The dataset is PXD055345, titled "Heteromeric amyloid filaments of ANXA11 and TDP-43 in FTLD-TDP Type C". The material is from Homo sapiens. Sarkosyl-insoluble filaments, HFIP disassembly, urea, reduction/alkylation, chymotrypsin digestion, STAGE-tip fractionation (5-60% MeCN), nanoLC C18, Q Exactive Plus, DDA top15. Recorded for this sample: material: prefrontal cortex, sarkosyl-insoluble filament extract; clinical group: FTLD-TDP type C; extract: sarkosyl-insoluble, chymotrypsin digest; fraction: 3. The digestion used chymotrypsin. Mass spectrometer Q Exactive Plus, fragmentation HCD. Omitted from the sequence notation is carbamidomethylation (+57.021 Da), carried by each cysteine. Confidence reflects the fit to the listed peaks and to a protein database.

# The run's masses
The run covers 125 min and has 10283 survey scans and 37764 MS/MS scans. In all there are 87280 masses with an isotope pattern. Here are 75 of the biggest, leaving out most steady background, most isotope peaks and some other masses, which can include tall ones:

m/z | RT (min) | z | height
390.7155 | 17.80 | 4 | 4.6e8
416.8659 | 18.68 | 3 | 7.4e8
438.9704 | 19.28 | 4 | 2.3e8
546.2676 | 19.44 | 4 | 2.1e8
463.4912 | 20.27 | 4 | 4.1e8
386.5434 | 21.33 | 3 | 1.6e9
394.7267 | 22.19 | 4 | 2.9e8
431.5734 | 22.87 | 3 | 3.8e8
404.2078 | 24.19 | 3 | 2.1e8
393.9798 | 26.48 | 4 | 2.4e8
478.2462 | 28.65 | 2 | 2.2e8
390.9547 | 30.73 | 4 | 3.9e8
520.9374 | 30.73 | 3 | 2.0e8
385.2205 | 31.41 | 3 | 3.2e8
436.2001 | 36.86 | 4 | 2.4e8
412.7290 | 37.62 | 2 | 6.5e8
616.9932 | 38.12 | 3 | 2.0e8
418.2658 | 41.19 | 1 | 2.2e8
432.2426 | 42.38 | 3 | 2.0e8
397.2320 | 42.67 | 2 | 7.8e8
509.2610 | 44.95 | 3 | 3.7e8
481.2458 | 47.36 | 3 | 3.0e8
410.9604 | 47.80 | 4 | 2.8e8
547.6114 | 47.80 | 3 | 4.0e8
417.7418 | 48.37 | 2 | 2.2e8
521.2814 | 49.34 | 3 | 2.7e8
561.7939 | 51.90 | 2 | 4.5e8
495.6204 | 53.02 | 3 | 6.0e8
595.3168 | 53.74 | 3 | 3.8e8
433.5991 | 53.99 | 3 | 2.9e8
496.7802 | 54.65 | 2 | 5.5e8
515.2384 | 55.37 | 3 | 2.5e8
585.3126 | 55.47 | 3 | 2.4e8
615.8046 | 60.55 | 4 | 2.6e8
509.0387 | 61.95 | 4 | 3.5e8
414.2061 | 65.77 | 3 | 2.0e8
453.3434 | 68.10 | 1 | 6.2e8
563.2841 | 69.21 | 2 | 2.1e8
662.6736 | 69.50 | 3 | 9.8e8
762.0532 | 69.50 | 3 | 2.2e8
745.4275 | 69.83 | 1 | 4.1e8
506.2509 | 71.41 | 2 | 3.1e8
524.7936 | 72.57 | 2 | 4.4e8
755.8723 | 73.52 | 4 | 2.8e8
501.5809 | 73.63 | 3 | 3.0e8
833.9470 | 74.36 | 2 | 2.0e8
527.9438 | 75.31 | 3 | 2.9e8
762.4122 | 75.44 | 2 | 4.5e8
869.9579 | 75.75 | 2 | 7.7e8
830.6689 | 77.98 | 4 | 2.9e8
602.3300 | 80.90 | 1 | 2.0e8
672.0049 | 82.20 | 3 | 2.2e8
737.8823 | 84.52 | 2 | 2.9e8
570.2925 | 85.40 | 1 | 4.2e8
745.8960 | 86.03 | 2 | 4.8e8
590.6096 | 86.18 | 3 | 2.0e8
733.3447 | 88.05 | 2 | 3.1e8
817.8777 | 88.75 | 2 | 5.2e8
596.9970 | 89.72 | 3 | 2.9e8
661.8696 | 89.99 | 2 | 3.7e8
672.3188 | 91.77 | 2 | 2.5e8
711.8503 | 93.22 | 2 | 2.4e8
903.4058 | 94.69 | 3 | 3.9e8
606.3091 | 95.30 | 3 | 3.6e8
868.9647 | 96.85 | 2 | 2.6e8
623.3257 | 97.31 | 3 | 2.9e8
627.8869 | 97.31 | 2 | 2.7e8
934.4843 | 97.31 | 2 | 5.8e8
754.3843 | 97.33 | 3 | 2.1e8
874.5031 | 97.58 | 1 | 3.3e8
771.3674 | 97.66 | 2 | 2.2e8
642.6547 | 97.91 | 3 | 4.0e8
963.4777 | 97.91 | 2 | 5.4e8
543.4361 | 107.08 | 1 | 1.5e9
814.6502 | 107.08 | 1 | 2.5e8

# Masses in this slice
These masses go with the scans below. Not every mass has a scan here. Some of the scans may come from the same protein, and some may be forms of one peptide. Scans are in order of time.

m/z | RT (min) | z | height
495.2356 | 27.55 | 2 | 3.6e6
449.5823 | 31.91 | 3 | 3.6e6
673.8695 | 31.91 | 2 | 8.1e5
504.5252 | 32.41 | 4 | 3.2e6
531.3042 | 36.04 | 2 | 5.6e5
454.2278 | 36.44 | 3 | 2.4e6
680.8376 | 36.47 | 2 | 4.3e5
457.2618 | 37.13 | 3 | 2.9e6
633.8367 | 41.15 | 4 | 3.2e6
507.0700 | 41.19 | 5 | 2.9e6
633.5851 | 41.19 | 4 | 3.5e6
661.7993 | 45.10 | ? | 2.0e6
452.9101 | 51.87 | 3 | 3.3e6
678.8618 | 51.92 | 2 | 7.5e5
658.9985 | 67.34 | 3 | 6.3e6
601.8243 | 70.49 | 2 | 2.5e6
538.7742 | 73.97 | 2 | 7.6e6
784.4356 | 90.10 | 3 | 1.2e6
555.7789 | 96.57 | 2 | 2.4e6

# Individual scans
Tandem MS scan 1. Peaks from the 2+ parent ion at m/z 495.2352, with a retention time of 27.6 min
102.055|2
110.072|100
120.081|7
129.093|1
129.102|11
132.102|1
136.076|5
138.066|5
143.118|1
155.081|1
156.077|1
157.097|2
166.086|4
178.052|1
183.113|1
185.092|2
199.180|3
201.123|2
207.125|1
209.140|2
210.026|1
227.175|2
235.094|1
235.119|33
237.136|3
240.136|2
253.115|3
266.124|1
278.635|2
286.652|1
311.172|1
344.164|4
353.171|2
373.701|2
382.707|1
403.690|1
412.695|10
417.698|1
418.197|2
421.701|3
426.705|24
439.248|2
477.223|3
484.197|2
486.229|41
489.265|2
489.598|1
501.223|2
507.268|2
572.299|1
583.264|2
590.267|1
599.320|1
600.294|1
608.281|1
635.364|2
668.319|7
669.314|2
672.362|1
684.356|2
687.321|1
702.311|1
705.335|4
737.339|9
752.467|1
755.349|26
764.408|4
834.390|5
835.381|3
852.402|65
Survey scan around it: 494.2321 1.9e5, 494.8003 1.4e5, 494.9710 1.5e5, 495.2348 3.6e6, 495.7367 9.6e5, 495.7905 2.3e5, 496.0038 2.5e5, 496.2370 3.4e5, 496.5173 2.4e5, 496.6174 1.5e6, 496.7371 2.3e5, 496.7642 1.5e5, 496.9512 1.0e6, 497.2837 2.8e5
Annotation: y(1) at 166.086; y(2) at 253.115; y(5) at 668.319; y(6) at 755.349; y(7) at 852.402; y(7)^2 at 426.705; b(2) at 235.119; b(7)^2 at 412.695; y(7)-H2O at 834.390; y(7)-NH3 at 835.381; y(7)-H2O^2 at 417.698; b(7)-H2O^2 at 403.690; a(2) at 207.125; prec-H2O^2 at 486.229; internal PS-CO at 157.097; internal PS at 185.092; internal PSCR at 501.223; internal PSCRV at 600.294; internal PSCRVS at 687.321; Imm-H at 110.072; Imm-F at 120.081
Rank 1: HPSCRVSF
Reliability: secure
Other possibilities: none
Source protein: Transmembrane protein 135 (TMEM135, Q86UB9)

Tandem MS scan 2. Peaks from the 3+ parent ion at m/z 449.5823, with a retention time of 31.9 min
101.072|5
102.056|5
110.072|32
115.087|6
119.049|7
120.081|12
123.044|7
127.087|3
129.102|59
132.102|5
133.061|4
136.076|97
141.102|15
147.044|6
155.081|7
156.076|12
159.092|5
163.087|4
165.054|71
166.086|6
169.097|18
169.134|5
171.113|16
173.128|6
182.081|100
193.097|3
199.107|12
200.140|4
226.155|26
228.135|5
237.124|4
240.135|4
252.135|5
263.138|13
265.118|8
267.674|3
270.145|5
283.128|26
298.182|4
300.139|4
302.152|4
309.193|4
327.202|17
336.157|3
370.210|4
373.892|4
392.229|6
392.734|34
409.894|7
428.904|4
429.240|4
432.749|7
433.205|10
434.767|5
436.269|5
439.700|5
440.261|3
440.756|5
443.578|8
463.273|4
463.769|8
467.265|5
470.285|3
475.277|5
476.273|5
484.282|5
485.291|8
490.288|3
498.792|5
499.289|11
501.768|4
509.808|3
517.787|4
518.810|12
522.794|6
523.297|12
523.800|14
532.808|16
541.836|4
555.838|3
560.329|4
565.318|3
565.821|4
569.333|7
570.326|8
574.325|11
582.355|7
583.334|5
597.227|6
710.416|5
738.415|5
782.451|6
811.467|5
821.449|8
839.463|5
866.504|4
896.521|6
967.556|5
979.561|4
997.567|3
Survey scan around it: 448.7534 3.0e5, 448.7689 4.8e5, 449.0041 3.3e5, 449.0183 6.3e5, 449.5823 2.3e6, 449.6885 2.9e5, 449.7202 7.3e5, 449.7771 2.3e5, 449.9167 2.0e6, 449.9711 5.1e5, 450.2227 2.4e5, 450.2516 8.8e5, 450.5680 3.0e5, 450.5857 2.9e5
Annotation: y(1) at 182.081; y(2) at 283.128; b(2) at 199.107; b(3) at 327.202; b(9) at 896.521; b(11)^2 at 532.808; b(12)^2 at 583.334; y(2)-H2O at 265.118; y(3)-H2O at 336.157; y(4)-H2O at 433.205; y(10)-H2O^2 at 501.768; b(3)-H2O at 309.193; b(11)-H2O^2 at 523.800; b(12)-H2O^2 at 574.325; a(2) at 171.113; prec-H2O^3 at 443.578; internal PAT-H2O at 252.135; internal PAT at 270.145; internal KPGS at 370.210; internal PGSKSL at 570.326; Imm-Y at 136.076
Rank 1: TPKPGSKSLPATY
Reliability: secure
Other possibilities: none
Source protein: Regulating synaptic membrane exocytosis protein 3 (RIMS3, Q9UJD0)

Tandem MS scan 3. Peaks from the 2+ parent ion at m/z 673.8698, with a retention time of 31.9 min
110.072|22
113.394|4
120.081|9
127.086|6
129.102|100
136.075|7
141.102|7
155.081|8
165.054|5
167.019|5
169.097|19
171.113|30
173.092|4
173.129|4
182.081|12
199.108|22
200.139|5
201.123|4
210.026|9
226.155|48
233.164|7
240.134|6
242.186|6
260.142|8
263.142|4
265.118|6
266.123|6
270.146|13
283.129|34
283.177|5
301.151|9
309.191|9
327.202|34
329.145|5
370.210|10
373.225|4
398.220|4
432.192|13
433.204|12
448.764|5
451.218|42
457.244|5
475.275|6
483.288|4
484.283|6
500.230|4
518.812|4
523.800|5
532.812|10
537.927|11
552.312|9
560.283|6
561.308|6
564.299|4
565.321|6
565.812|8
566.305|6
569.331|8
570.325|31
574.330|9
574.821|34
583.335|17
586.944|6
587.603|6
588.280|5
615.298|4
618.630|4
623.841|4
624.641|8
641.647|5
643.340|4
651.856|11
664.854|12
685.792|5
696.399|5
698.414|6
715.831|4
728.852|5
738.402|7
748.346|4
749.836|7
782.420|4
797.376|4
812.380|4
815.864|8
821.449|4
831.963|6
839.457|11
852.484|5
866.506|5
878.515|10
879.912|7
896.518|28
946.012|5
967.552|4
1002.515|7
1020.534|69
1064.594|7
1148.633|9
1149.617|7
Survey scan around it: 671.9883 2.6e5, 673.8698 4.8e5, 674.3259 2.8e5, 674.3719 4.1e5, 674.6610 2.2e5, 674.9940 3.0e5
The same neutral mass as scan 2, in a different charge state and at about the same time. The peaks in common include scan 2's b(2), b(3), b(9), b(11)^2, b(12)^2, y(1) and y(2).
Annotation: y(1) at 182.081; y(2) at 283.129; y(4) at 451.218; y(5) at 564.299; y(10) at 1020.534; y(11) at 1148.633; y(11)^2 at 574.821; b(2) at 199.108; b(3) at 327.202; b(7) at 696.399; b(9) at 896.518; b(9)^2 at 448.764; b(11) at 1064.594; b(11)^2 at 532.812; b(12)^2 at 583.335; y(2)-H2O at 265.118; y(4)-H2O at 433.204; y(10)-H2O at 1002.515; y(11)-H2O^2 at 565.812; y(11)-NH3^2 at 566.305; b(3)-H2O at 309.191; b(9)-H2O at 878.515; b(11)-H2O^2 at 523.800; b(12)-H2O^2 at 574.330; a(2) at 171.113; prec-H2O^2 at 664.854; internal PG-CO at 127.086; internal PA-CO at 141.102; internal PG at 155.081; internal PA at 169.097; internal AT at 173.092; internal SL-CO at 173.129; internal SL at 201.123; internal PK at 226.155; internal PAT at 270.146; internal KPG at 283.177; internal KPGS at 370.210; internal PGSKSL at 570.325; Imm-Y at 136.075
Rank 1: TPKPGSKSLPATY
Reliability: secure
Other possibilities: none
Source protein: Regulating synaptic membrane exocytosis protein 3 (RIMS3, Q9UJD0)

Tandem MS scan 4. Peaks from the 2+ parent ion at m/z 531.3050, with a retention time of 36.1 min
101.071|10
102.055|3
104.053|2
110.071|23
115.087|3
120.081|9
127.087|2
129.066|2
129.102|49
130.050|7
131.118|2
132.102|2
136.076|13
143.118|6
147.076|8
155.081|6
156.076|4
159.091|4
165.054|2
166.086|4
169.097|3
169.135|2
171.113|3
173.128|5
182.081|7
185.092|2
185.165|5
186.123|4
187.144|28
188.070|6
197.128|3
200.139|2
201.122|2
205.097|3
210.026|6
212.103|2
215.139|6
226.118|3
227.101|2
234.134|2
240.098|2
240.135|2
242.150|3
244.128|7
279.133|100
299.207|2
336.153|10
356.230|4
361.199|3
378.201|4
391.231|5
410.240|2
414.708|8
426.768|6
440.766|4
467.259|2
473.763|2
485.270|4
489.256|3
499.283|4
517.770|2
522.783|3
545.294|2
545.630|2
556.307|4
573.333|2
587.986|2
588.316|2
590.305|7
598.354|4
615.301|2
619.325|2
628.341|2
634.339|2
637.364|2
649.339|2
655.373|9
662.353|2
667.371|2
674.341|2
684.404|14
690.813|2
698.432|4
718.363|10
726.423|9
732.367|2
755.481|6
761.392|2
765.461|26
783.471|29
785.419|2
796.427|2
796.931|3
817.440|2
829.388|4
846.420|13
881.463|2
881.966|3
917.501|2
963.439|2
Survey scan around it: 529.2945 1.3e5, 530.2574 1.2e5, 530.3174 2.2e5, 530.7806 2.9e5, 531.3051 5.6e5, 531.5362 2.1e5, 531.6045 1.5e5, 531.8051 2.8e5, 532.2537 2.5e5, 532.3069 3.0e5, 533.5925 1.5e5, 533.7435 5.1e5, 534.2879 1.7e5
Annotation: y(1) at 182.081; y(2) at 279.133; y(3) at 378.201; y(9)^2 at 467.259; b(2) at 186.123; b(3) at 299.207; b(5) at 499.283; b(6) at 556.307; b(7) at 684.404; b(8) at 783.471; b(9)^2 at 440.766; b(2)-NH3 at 169.097; b(4)-H2O at 410.240; b(7)-NH3 at 667.371; b(8)-H2O at 765.461; a(8) at 755.481; prec-NH3^2 at 522.783; internal AGKV at 356.230; Imm-E at 102.055; Imm-Y at 136.076
Rank 1: KGIEAGKVPY
Reliability: secure
Other possibilities: none
Source protein: Transmembrane protein 135 (TMEM135, Q86UB9)

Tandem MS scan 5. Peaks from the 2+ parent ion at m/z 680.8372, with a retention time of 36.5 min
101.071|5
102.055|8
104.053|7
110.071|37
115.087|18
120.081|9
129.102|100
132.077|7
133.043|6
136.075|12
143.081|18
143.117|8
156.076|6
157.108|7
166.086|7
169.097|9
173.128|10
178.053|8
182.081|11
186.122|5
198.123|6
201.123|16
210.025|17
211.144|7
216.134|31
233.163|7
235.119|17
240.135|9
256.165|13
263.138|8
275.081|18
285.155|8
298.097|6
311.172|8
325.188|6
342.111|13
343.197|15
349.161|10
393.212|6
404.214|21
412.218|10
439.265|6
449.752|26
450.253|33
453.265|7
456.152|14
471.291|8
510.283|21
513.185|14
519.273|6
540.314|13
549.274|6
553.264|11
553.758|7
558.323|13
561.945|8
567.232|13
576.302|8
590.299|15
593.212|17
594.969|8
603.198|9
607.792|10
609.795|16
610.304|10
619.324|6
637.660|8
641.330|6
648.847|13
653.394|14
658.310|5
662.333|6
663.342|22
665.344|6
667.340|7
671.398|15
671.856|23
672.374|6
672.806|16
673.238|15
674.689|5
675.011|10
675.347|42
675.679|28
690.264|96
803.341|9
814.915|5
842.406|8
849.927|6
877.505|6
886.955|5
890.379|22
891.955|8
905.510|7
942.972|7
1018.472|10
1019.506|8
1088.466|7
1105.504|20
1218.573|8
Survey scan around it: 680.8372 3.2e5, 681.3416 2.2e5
Annotation: y(1) at 182.081; y(2) at 342.111; y(3) at 456.152; y(4) at 593.212; y(5) at 690.264; y(6) at 803.341; y(7) at 890.379; y(8) at 1018.472; y(9) at 1105.504; y(10)^2 at 609.795; b(2) at 143.081; b(3) at 256.165; b(4) at 343.197; b(5) at 471.291; b(6) at 558.323; b(7) at 671.398; b(9) at 905.510; b(9)^2 at 453.265; b(10)^2 at 510.283; b(11)^2 at 590.299; y(5)-NH3 at 673.238; y(9)-NH3 at 1088.466; b(4)-H2O at 325.188; b(6)-H2O at 540.314; b(7)-H2O at 653.394; a(2) at 115.087; internal PHN at 349.161; Imm-H at 110.071; Imm-C(cam) at 133.043; Imm-Y at 136.075
Rank 1: AALSKSIPHNCY
Reliability: secure
Other possibilities: none
Source protein: Transmembrane protein 135 (TMEM135, Q86UB9)

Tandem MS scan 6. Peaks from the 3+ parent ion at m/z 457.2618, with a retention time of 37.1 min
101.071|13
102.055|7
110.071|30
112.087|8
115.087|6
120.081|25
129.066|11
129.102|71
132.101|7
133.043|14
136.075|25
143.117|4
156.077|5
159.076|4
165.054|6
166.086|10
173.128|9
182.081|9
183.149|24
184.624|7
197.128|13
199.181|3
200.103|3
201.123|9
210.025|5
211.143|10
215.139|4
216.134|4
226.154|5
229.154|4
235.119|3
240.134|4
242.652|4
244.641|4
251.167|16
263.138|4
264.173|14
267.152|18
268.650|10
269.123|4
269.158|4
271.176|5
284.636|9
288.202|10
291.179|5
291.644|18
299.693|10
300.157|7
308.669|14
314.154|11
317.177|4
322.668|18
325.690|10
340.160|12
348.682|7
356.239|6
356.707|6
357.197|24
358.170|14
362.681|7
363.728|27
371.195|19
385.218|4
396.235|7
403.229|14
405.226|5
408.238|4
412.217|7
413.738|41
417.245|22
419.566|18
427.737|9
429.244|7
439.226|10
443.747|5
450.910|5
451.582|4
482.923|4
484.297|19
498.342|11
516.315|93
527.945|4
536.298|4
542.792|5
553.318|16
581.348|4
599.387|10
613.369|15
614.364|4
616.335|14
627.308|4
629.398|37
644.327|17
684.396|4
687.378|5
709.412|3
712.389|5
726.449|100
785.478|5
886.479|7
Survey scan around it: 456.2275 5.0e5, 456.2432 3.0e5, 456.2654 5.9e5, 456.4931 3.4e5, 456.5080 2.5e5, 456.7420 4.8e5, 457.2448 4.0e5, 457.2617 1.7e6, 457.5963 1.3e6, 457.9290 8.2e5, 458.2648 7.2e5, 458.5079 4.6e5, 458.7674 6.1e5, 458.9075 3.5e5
Annotation: y(1) at 132.101; y(2) at 288.202; y(3) at 417.245; y(4) at 516.315; y(5) at 629.398; y(6) at 726.449; y(6)^2 at 363.728; y(7) at 886.479; y(7)^2 at 443.747; y(10)^3 at 405.226; b(3) at 356.239; b(4) at 484.297; b(4)^2 at 242.652; b(5) at 644.327; b(5)^2 at 322.668; b(6)^2 at 371.195; b(7)^2 at 427.737; y(2)-NH3 at 271.176; b(5)-NH3 at 627.308; b(5)-NH3^2 at 314.154; b(6)-NH3^2 at 362.681; a(5) at 616.335; prec-NH3^3 at 451.582; internal VER at 385.218; Imm-Q at 101.071; Imm-E at 102.055; Imm-R-NH3 at 112.087; Imm-C(cam) at 133.043
Rank 1: RKAQCPIVERL
Reliability: secure
Other possibilities: none
Source protein: Small ribosomal subunit protein uS7 (RPS5, P46782)

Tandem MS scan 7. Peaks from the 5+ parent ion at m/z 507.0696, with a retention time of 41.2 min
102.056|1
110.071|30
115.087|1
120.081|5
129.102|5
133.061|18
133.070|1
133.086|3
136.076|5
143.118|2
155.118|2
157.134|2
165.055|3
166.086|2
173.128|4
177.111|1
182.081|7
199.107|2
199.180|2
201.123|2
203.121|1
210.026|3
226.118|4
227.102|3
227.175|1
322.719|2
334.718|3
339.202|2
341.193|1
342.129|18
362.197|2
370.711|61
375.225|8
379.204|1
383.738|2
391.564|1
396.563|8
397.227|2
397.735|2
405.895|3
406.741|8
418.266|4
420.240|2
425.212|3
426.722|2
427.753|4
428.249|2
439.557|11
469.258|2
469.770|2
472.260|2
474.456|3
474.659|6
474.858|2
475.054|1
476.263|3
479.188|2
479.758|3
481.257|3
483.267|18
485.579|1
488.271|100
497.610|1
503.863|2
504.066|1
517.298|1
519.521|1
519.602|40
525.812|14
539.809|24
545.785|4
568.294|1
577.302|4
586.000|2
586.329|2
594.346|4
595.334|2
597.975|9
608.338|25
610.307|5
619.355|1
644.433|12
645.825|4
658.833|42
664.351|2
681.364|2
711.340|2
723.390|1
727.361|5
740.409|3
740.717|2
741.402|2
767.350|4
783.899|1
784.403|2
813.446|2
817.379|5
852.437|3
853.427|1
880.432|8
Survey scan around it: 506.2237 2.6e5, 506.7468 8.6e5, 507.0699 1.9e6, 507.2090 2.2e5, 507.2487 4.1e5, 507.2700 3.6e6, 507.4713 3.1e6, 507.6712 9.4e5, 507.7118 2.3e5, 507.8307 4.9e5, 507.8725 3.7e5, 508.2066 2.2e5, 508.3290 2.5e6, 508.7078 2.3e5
Annotation: y(1) at 182.081; y(6)^2 at 375.225; y(8)^2 at 488.271; y(9)^2 at 545.785; y(10)^2 at 610.307; y(11)^2 at 658.833; y(11)^3 at 439.557; y(12)^2 at 727.361; y(13)^2 at 783.899; y(15)^3 at 597.975; b(6) at 740.409; b(6)^2 at 370.711; b(8)^2 at 483.267; b(9)^2 at 539.809; b(10)^2 at 608.338; b(10)^3 at 405.895; b(12)^3 at 481.257; b(13)^3 at 519.602; y(8)-NH3^2 at 479.758; b(6)-NH3 at 723.390; b(6)-NH3^2 at 362.197; internal PE-CO at 199.107; internal PQ at 226.118; internal PE at 227.102; internal PQL at 339.202; internal PED at 342.129; internal PQLH at 476.263; internal HPED at 479.188; Imm-E at 102.056; Imm-H at 110.071; Imm-Y at 136.076; y(13)^2 M+1 at 784.403
Rank 1: RLARQDPQLHPEDPERRAAIY
Reliability: probable
Other possibilities: none
Source protein: Large ribosomal subunit protein bL28m (MRPL28, Q13084)

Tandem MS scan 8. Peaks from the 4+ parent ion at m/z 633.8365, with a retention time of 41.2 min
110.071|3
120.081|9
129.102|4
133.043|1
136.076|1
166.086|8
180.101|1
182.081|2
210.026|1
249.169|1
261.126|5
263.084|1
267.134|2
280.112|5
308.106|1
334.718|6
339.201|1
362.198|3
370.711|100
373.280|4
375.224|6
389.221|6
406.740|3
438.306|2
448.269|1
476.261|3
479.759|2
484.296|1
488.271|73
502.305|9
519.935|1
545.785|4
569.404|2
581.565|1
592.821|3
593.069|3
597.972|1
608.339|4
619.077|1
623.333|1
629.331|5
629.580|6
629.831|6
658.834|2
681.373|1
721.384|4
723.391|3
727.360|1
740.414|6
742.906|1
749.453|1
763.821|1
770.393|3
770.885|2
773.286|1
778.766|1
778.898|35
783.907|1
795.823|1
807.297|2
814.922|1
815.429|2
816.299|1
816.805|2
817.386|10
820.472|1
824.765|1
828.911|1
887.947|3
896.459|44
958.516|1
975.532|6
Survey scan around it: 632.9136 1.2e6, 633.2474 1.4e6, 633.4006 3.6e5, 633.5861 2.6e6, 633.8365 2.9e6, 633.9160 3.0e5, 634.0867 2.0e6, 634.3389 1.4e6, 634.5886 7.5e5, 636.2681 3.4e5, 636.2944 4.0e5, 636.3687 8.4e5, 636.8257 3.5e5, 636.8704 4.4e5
Annotation: y(1) at 182.081; y(6)^2 at 375.224; y(8) at 975.532; y(8)^2 at 488.271; y(9)^2 at 545.785; y(11)^2 at 658.834; y(12)^2 at 727.360; y(13)^2 at 783.907; y(15)^2 at 896.459; y(15)^3 at 597.972; b(4)^2 at 249.169; b(6) at 740.414; b(6)^2 at 370.711; b(10)^2 at 608.339; b(12)^2 at 721.384; b(13)^2 at 778.898; y(8)-NH3 at 958.516; y(8)-NH3^2 at 479.759; y(15)-NH3^2 at 887.947; b(6)-NH3 at 723.391; b(6)-NH3^2 at 362.198; b(13)-NH3^2 at 770.393; prec-NH3^4 at 629.331; internal PQL at 339.201; internal PQLH at 476.261; internal PERRAA at 681.373; Imm-H at 110.071; Imm-Y at 136.076; prec-NH3^4 M+1 at 629.580; prec-NH3^4 M+2 at 629.831
Rank 1: RLARQDPQLHPEDPERRAAIY isolated at M+1
Reliability: probable
Other possibilities: none
Source protein: Large ribosomal subunit protein bL28m (MRPL28, Q13084)

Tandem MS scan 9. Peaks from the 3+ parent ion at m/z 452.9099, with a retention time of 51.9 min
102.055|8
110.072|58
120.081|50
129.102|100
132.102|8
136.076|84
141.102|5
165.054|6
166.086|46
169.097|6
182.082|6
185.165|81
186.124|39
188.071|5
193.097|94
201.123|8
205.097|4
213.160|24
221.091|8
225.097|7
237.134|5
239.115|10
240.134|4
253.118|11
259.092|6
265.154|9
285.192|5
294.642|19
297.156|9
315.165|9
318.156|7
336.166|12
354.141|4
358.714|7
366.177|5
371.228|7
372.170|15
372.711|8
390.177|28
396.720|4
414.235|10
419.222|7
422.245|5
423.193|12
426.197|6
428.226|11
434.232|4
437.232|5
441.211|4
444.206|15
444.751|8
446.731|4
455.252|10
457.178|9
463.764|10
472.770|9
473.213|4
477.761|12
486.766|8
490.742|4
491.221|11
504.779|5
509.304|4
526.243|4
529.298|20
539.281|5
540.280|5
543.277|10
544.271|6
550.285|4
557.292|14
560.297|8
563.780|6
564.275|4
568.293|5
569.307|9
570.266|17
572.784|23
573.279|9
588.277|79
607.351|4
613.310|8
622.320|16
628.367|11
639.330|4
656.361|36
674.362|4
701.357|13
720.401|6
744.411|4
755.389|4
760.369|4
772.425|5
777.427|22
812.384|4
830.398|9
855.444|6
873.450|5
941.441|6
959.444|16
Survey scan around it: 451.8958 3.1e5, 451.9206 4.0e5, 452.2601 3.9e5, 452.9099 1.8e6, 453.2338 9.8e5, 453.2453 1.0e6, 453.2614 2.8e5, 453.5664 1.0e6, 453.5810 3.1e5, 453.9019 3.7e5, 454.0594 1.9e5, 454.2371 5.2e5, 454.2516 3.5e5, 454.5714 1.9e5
Annotation: y(1) at 166.086; y(2) at 253.118; y(3) at 390.177; y(4) at 491.221; y(5) at 588.277; y(5)^2 at 294.642; y(6) at 701.357; y(7) at 830.398; y(8) at 959.444; y(9)^2 at 544.271; y(10)^2 at 572.784; y(11)^2 at 622.320; b(2) at 213.160; b(6) at 656.361; y(3)-H2O at 372.170; y(4)-H2O at 473.213; y(5)-H2O at 570.266; y(8)-H2O at 941.441; y(10)-H2O^2 at 563.780; y(10)-NH3^2 at 564.275; y(11)-H2O^2 at 613.310; b(5)-H2O at 509.304; b(6)-NH3 at 639.330; a(2) at 185.165; a(6) at 628.367; internal GK at 186.124; internal HS at 225.097; internal TH at 239.115; internal EE at 259.092; internal VGK at 285.192; internal GKE-H2O at 297.156; internal GKE at 315.165; internal PTH-H2O at 318.156; internal PTH at 336.166; internal VGKE at 414.235; internal GKEE at 444.206; Imm-E at 102.055; Imm-H at 110.072; Imm-F at 120.081
Rank 1: IVGKEEIPTHSF
Reliability: secure
Other possibilities: none
Source protein: Transmembrane protein 135 (TMEM135, Q86UB9)

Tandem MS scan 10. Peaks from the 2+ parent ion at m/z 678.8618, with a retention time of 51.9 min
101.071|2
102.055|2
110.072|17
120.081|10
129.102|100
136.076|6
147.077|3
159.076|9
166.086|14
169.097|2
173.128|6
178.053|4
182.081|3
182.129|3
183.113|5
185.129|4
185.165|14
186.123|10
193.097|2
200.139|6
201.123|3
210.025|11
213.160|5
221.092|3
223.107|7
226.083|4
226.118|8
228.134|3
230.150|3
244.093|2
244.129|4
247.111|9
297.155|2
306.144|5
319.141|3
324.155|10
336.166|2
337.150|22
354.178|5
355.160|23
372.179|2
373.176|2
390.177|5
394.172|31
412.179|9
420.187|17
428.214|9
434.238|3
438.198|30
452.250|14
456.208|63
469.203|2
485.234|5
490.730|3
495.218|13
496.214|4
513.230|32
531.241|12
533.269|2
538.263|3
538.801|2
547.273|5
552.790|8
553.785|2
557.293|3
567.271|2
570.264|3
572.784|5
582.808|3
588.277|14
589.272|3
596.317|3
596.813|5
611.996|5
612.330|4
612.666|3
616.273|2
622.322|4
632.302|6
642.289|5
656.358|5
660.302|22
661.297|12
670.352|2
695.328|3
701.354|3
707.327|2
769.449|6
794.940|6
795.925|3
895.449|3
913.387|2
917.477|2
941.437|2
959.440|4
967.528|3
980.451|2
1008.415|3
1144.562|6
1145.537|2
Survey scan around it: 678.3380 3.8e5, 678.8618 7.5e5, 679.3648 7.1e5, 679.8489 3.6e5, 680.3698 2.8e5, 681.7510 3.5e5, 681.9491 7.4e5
Same neutral mass as scan 9, at another charge and at about the same time. Recurring here: that scan's b(6), y(1), y(3), y(5), y(6), y(8), y(10)^2 and y(11)^2.
Annotation: y(1) at 166.086; y(3) at 390.177; y(5) at 588.277; y(6) at 701.354; y(8) at 959.440; y(10) at 1144.562; y(10)^2 at 572.784; y(11)^2 at 622.322; b(2) at 213.160; b(6) at 656.358; b(7) at 769.449; b(9) at 967.528; b(11)^2 at 596.317; y(5)-H2O at 570.264; y(8)-H2O at 941.437; a(2) at 185.165; prec-NH3^2 at 670.352; Imm-E at 102.055; Imm-H at 110.072; Imm-F at 120.081
Rank 1: IVGKEEIPTHSF
Reliability: secure
Other possibilities: none
Source protein: Transmembrane protein 135 (TMEM135, Q86UB9)

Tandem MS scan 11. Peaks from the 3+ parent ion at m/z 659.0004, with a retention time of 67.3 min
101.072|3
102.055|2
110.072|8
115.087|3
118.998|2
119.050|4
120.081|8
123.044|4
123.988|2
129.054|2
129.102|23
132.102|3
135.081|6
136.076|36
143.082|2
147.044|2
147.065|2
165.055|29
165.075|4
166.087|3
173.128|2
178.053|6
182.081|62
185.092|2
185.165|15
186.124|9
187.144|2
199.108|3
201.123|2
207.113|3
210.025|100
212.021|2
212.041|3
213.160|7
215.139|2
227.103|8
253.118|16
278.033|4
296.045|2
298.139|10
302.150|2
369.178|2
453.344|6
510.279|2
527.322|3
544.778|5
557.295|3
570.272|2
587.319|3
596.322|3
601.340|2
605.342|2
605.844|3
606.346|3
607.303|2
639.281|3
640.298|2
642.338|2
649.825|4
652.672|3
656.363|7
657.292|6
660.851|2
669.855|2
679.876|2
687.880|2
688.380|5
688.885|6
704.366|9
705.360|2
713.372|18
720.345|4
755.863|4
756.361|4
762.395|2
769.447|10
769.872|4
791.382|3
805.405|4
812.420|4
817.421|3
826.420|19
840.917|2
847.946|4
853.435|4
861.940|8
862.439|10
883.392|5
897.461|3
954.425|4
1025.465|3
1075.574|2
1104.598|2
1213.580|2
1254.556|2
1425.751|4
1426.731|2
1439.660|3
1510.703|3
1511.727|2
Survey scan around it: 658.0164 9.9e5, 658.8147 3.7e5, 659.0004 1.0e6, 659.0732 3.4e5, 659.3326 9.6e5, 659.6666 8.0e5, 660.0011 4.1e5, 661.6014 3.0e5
Compared with scan 10, this peptide measures about 618.27 Da heavier. Shared peaks include scan 10's b(2), b(6), b(7) and b(11)^2.
Annotation: y(1) at 182.081; y(2) at 253.118; b(2) at 213.160; b(5) at 527.322; b(6) at 656.363; b(7) at 769.447; b(10) at 1104.598; b(11)^2 at 596.322; b(12)^2 at 669.855; b(13) at 1425.751; b(13)^2 at 713.372; b(15)^2 at 826.420; b(16)^2 at 861.940; b(17)^2 at 897.461; b(11)-H2O^2 at 587.319; b(12)-H2O^2 at 660.851; b(13)-H2O^2 at 704.366; b(15)-H2O^2 at 817.421; b(16)-NH3^2 at 853.435; a(2) at 185.165; internal PEA at 298.139; internal PEAA at 369.178; Imm-E at 102.055; Imm-H at 110.072; Imm-F at 120.081; Imm-Y at 136.076; b(16)^2 M+1 at 862.439
Rank 1: IVGKEEIPTHSFSPEAAY
Reliability: secure
Other possibilities: none
Source protein: Transmembrane protein 135 (TMEM135, Q86UB9)

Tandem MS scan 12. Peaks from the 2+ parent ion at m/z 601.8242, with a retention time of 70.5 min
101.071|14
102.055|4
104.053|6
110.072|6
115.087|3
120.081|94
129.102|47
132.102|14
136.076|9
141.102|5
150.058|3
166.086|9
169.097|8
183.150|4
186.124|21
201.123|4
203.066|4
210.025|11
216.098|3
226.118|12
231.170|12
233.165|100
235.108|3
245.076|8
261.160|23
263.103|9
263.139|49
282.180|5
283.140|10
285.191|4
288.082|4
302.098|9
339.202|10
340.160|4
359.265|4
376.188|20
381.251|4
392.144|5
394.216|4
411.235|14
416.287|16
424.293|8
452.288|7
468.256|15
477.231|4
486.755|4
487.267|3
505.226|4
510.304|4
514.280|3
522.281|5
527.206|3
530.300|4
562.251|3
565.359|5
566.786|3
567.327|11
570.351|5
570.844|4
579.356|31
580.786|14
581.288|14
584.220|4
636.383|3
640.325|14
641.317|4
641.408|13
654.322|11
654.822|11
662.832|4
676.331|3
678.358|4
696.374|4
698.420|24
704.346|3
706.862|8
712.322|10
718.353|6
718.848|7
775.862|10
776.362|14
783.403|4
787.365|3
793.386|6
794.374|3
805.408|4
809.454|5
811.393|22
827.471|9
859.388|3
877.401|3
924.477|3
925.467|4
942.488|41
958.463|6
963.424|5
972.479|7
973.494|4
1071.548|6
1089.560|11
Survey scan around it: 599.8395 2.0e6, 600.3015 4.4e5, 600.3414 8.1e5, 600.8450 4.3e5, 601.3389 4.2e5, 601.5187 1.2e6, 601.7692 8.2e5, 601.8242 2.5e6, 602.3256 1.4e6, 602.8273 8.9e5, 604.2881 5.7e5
Annotation: y(1) at 132.102; y(2) at 231.170; y(3) at 359.265; y(4) at 416.287; y(7) at 698.420; y(9) at 942.488; y(10) at 1089.560; b(2) at 261.160; b(3) at 376.188; b(4) at 505.226; b(5) at 562.251; b(7) at 787.365; b(9) at 972.479; b(10) at 1071.548; y(8)-H2O at 809.454; y(9)-H2O at 924.477; y(9)-NH3 at 925.467; a(2) at 233.165; a(4) at 477.231; internal GPQ at 283.140; internal GKV at 285.191; internal DEG at 302.098; internal GPQG at 340.160; internal FDE at 392.144; internal PQGK at 411.235; internal PQGKV at 510.304; Imm-Q at 101.071; Imm-E at 102.055; Imm-F at 120.081
Rank 1: LFDEGPQGKVL
Reliability: secure
Other possibilities: none
Source protein: Regulating synaptic membrane exocytosis protein 3 (RIMS3, Q9UJD0)

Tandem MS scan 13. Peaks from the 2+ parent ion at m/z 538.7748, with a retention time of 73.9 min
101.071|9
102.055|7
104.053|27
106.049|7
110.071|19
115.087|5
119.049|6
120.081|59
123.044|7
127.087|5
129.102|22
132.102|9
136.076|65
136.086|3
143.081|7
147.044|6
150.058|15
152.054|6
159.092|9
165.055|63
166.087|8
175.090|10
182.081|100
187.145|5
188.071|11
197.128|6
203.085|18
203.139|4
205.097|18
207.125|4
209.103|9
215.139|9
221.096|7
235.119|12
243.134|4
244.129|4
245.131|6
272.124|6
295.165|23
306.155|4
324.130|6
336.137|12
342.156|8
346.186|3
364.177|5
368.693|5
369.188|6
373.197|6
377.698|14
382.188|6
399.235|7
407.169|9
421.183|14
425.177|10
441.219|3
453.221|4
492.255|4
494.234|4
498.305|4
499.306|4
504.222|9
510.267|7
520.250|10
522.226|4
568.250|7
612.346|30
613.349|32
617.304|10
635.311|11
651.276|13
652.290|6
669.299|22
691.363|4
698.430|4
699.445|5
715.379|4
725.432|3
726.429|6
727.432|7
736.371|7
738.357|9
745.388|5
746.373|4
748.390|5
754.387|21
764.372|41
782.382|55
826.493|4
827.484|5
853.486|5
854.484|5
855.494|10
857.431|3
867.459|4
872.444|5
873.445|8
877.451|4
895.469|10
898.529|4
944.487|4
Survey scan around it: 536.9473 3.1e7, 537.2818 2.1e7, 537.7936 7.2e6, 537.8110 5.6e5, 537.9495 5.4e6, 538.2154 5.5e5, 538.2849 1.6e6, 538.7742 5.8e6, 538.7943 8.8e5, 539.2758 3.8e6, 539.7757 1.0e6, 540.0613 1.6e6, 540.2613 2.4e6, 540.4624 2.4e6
Annotation: y(1) at 182.081; y(2) at 295.165; b(2) at 245.131; b(3) at 382.188; b(4) at 453.221; b(5) at 568.250; b(6) at 669.299; b(7) at 782.382; b(8) at 895.469; b(3)-H2O at 364.177; b(7)-H2O at 764.372; b(8)-H2O at 877.451; a(7) at 754.387; internal PHA at 306.155; internal HAD at 324.130; internal PHAD at 421.183; internal HADT at 425.177; internal PHADTI at 635.311; Imm-H at 110.071; Imm-F at 120.081; Imm-Y at 136.076
Rank 1: FPHADTIIY
Reliability: secure
Other possibilities: none
Source protein: Transmembrane protein 135 (TMEM135, Q86UB9)

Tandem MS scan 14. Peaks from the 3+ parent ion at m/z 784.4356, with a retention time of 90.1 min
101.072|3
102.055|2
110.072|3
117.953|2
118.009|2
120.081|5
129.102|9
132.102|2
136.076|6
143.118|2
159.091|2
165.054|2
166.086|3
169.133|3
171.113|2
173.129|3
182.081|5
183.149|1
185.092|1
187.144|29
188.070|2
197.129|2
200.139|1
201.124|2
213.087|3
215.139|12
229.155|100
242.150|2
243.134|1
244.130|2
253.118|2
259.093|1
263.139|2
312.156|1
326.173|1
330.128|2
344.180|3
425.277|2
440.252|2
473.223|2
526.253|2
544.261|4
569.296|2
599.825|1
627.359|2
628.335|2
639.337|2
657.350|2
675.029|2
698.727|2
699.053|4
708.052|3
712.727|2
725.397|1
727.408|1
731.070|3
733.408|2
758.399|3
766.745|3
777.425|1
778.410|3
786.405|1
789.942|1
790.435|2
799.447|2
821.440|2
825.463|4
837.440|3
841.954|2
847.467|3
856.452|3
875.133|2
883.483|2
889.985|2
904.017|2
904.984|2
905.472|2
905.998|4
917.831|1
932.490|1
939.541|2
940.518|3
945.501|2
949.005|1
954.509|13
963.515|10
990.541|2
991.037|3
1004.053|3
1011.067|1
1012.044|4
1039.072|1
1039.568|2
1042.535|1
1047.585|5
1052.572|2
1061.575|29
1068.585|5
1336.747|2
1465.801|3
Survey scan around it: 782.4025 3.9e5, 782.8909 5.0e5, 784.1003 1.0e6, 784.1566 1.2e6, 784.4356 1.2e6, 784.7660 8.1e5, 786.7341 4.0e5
Annotation: y(1) at 132.102; y(2) at 229.155; y(4) at 425.277; y(9) at 1039.568; y(14)^2 at 847.467; y(15)^2 at 904.017; y(16)^2 at 939.541; y(17)^2 at 1004.053; y(18)^2 at 1068.585; y(18)^3 at 712.727; b(2) at 215.139; b(3) at 344.180; b(4) at 473.223; b(5) at 544.261; b(6) at 657.350; b(9) at 1042.535; b(10)^2 at 599.825; b(13)^2 at 777.425; b(14)^2 at 841.954; b(15)^2 at 905.998; b(16)^2 at 963.515; b(17)^2 at 1012.044; b(18)^2 at 1061.575; b(2)-H2O at 197.129; b(3)-H2O at 326.173; b(5)-H2O at 526.253; b(6)-H2O at 639.337; b(16)-H2O^2 at 954.509; b(18)-H2O^2 at 1052.572; a(2) at 187.144; internal DP-CO at 185.092; internal DP at 213.087; internal LE at 243.134; internal KD at 244.130; internal EE at 259.093; internal DPV at 312.156; internal EEA at 330.128; internal KDPV at 440.252; Imm-Q at 101.072; Imm-E at 102.055
Rank 1: TLEEAIEKQRLLEEKDPVPL isolated at M+1
Reliability: secure
Other possibilities: none
Source protein: Large ribosomal subunit protein bL28m (MRPL28, Q13084)

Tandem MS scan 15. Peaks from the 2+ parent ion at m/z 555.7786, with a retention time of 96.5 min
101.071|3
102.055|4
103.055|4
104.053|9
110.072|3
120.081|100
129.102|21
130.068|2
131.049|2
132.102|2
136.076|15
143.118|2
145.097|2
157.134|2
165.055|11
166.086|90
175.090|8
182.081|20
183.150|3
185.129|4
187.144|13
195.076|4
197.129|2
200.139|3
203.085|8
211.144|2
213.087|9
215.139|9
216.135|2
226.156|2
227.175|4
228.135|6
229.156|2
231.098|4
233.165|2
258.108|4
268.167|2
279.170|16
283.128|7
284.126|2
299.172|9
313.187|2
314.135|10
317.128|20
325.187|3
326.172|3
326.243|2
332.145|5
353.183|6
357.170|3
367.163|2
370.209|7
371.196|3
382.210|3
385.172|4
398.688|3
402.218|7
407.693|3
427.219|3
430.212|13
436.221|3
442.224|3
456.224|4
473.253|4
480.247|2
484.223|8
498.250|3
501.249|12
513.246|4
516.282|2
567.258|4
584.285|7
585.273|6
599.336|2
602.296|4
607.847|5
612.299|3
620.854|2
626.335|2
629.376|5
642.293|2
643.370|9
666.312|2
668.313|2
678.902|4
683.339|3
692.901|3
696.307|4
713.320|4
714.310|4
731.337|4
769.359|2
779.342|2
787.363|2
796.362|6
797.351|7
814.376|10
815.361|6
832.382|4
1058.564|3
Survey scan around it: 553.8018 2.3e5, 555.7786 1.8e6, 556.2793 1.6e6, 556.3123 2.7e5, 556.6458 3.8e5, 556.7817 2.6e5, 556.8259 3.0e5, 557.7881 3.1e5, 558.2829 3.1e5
Annotation: y(1) at 166.086; y(2) at 279.170; b(2) at 203.085; b(3) at 317.128; b(4) at 430.212; b(5) at 501.249; b(6) at 602.296; b(7) at 731.337; b(8) at 832.382; b(5)-NH3 at 484.223; b(6)-H2O at 584.285; b(6)-NH3 at 585.273; b(7)-NH3 at 714.310; b(8)-H2O at 814.376; b(8)-NH3 at 815.361; a(2) at 175.090; a(4) at 402.218; a(5) at 473.253; internal LA-CO at 157.134; internal LA at 185.129; internal TL-CO at 187.144; internal TL-H2O at 197.129; internal NL-CO at 200.139; internal TE-H2O at 213.087; internal TL at 215.139; internal NL at 228.135; internal TE at 231.098; internal ANL at 299.172; internal TET-H2O at 314.135; internal TET at 332.145; internal ANLA at 370.209; Imm-E at 102.055; Imm-M at 104.053; Imm-F at 120.081
Rank 1: MANLATETLF
Reliability: secure
Other possibilities: none
Source protein: Transmembrane protein 135 (TMEM135, Q86UB9)

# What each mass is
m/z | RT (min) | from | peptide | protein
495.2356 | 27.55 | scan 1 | HPSCRVSF | TMEM135
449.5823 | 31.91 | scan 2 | TPKPGSKSLPATY | RIMS3
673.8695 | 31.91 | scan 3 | TPKPGSKSLPATY | RIMS3
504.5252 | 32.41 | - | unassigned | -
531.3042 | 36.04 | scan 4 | KGIEAGKVPY | TMEM135
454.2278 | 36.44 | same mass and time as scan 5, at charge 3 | AALSKSIPHNCY | TMEM135
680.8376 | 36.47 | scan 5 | AALSKSIPHNCY | TMEM135
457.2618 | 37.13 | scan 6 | RKAQCPIVERL | RPS5
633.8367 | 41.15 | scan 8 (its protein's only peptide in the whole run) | RLARQDPQLHPEDPERRAAIY isolated at M+1 | MRPL28 (rests on one peptide)
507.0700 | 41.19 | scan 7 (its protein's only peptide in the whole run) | RLARQDPQLHPEDPERRAAIY | MRPL28 (rests on one peptide)
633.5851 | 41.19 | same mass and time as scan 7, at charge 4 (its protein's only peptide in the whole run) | RLARQDPQLHPEDPERRAAIY | MRPL28 (rests on one peptide)
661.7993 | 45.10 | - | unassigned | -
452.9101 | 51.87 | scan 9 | IVGKEEIPTHSF | TMEM135
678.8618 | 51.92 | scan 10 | IVGKEEIPTHSF | TMEM135
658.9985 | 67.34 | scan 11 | IVGKEEIPTHSFSPEAAY | TMEM135
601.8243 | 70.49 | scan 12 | LFDEGPQGKVL | RIMS3
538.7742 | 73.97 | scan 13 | FPHADTIIY | TMEM135
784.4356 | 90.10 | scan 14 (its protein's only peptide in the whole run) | TLEEAIEKQRLLEEKDPVPL isolated at M+1 | MRPL28 (rests on one peptide)
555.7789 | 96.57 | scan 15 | MANLATETLF | TMEM135

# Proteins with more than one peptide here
- Scans 1, 4, 5, 9, 10, 11, 13 and 15: 7 peptides of Transmembrane protein 135 (TMEM135, Q86UB9). These scans cover residues 2-13, 20-27, 129-138, 186-203 and 364-382 of its 458 residues.
- Scans 2, 3 and 12: 2 peptides of Regulating synaptic membrane exocytosis protein 3 (RIMS3, Q9UJD0). These scans cover residues 182-194 and 227-237 of its 308 residues.
- Scans 7, 8 and 14: 2 peptides of Large ribosomal subunit protein bL28m (MRPL28, Q13084). These scans cover residues 168-188 and 207-226 of its 256 residues.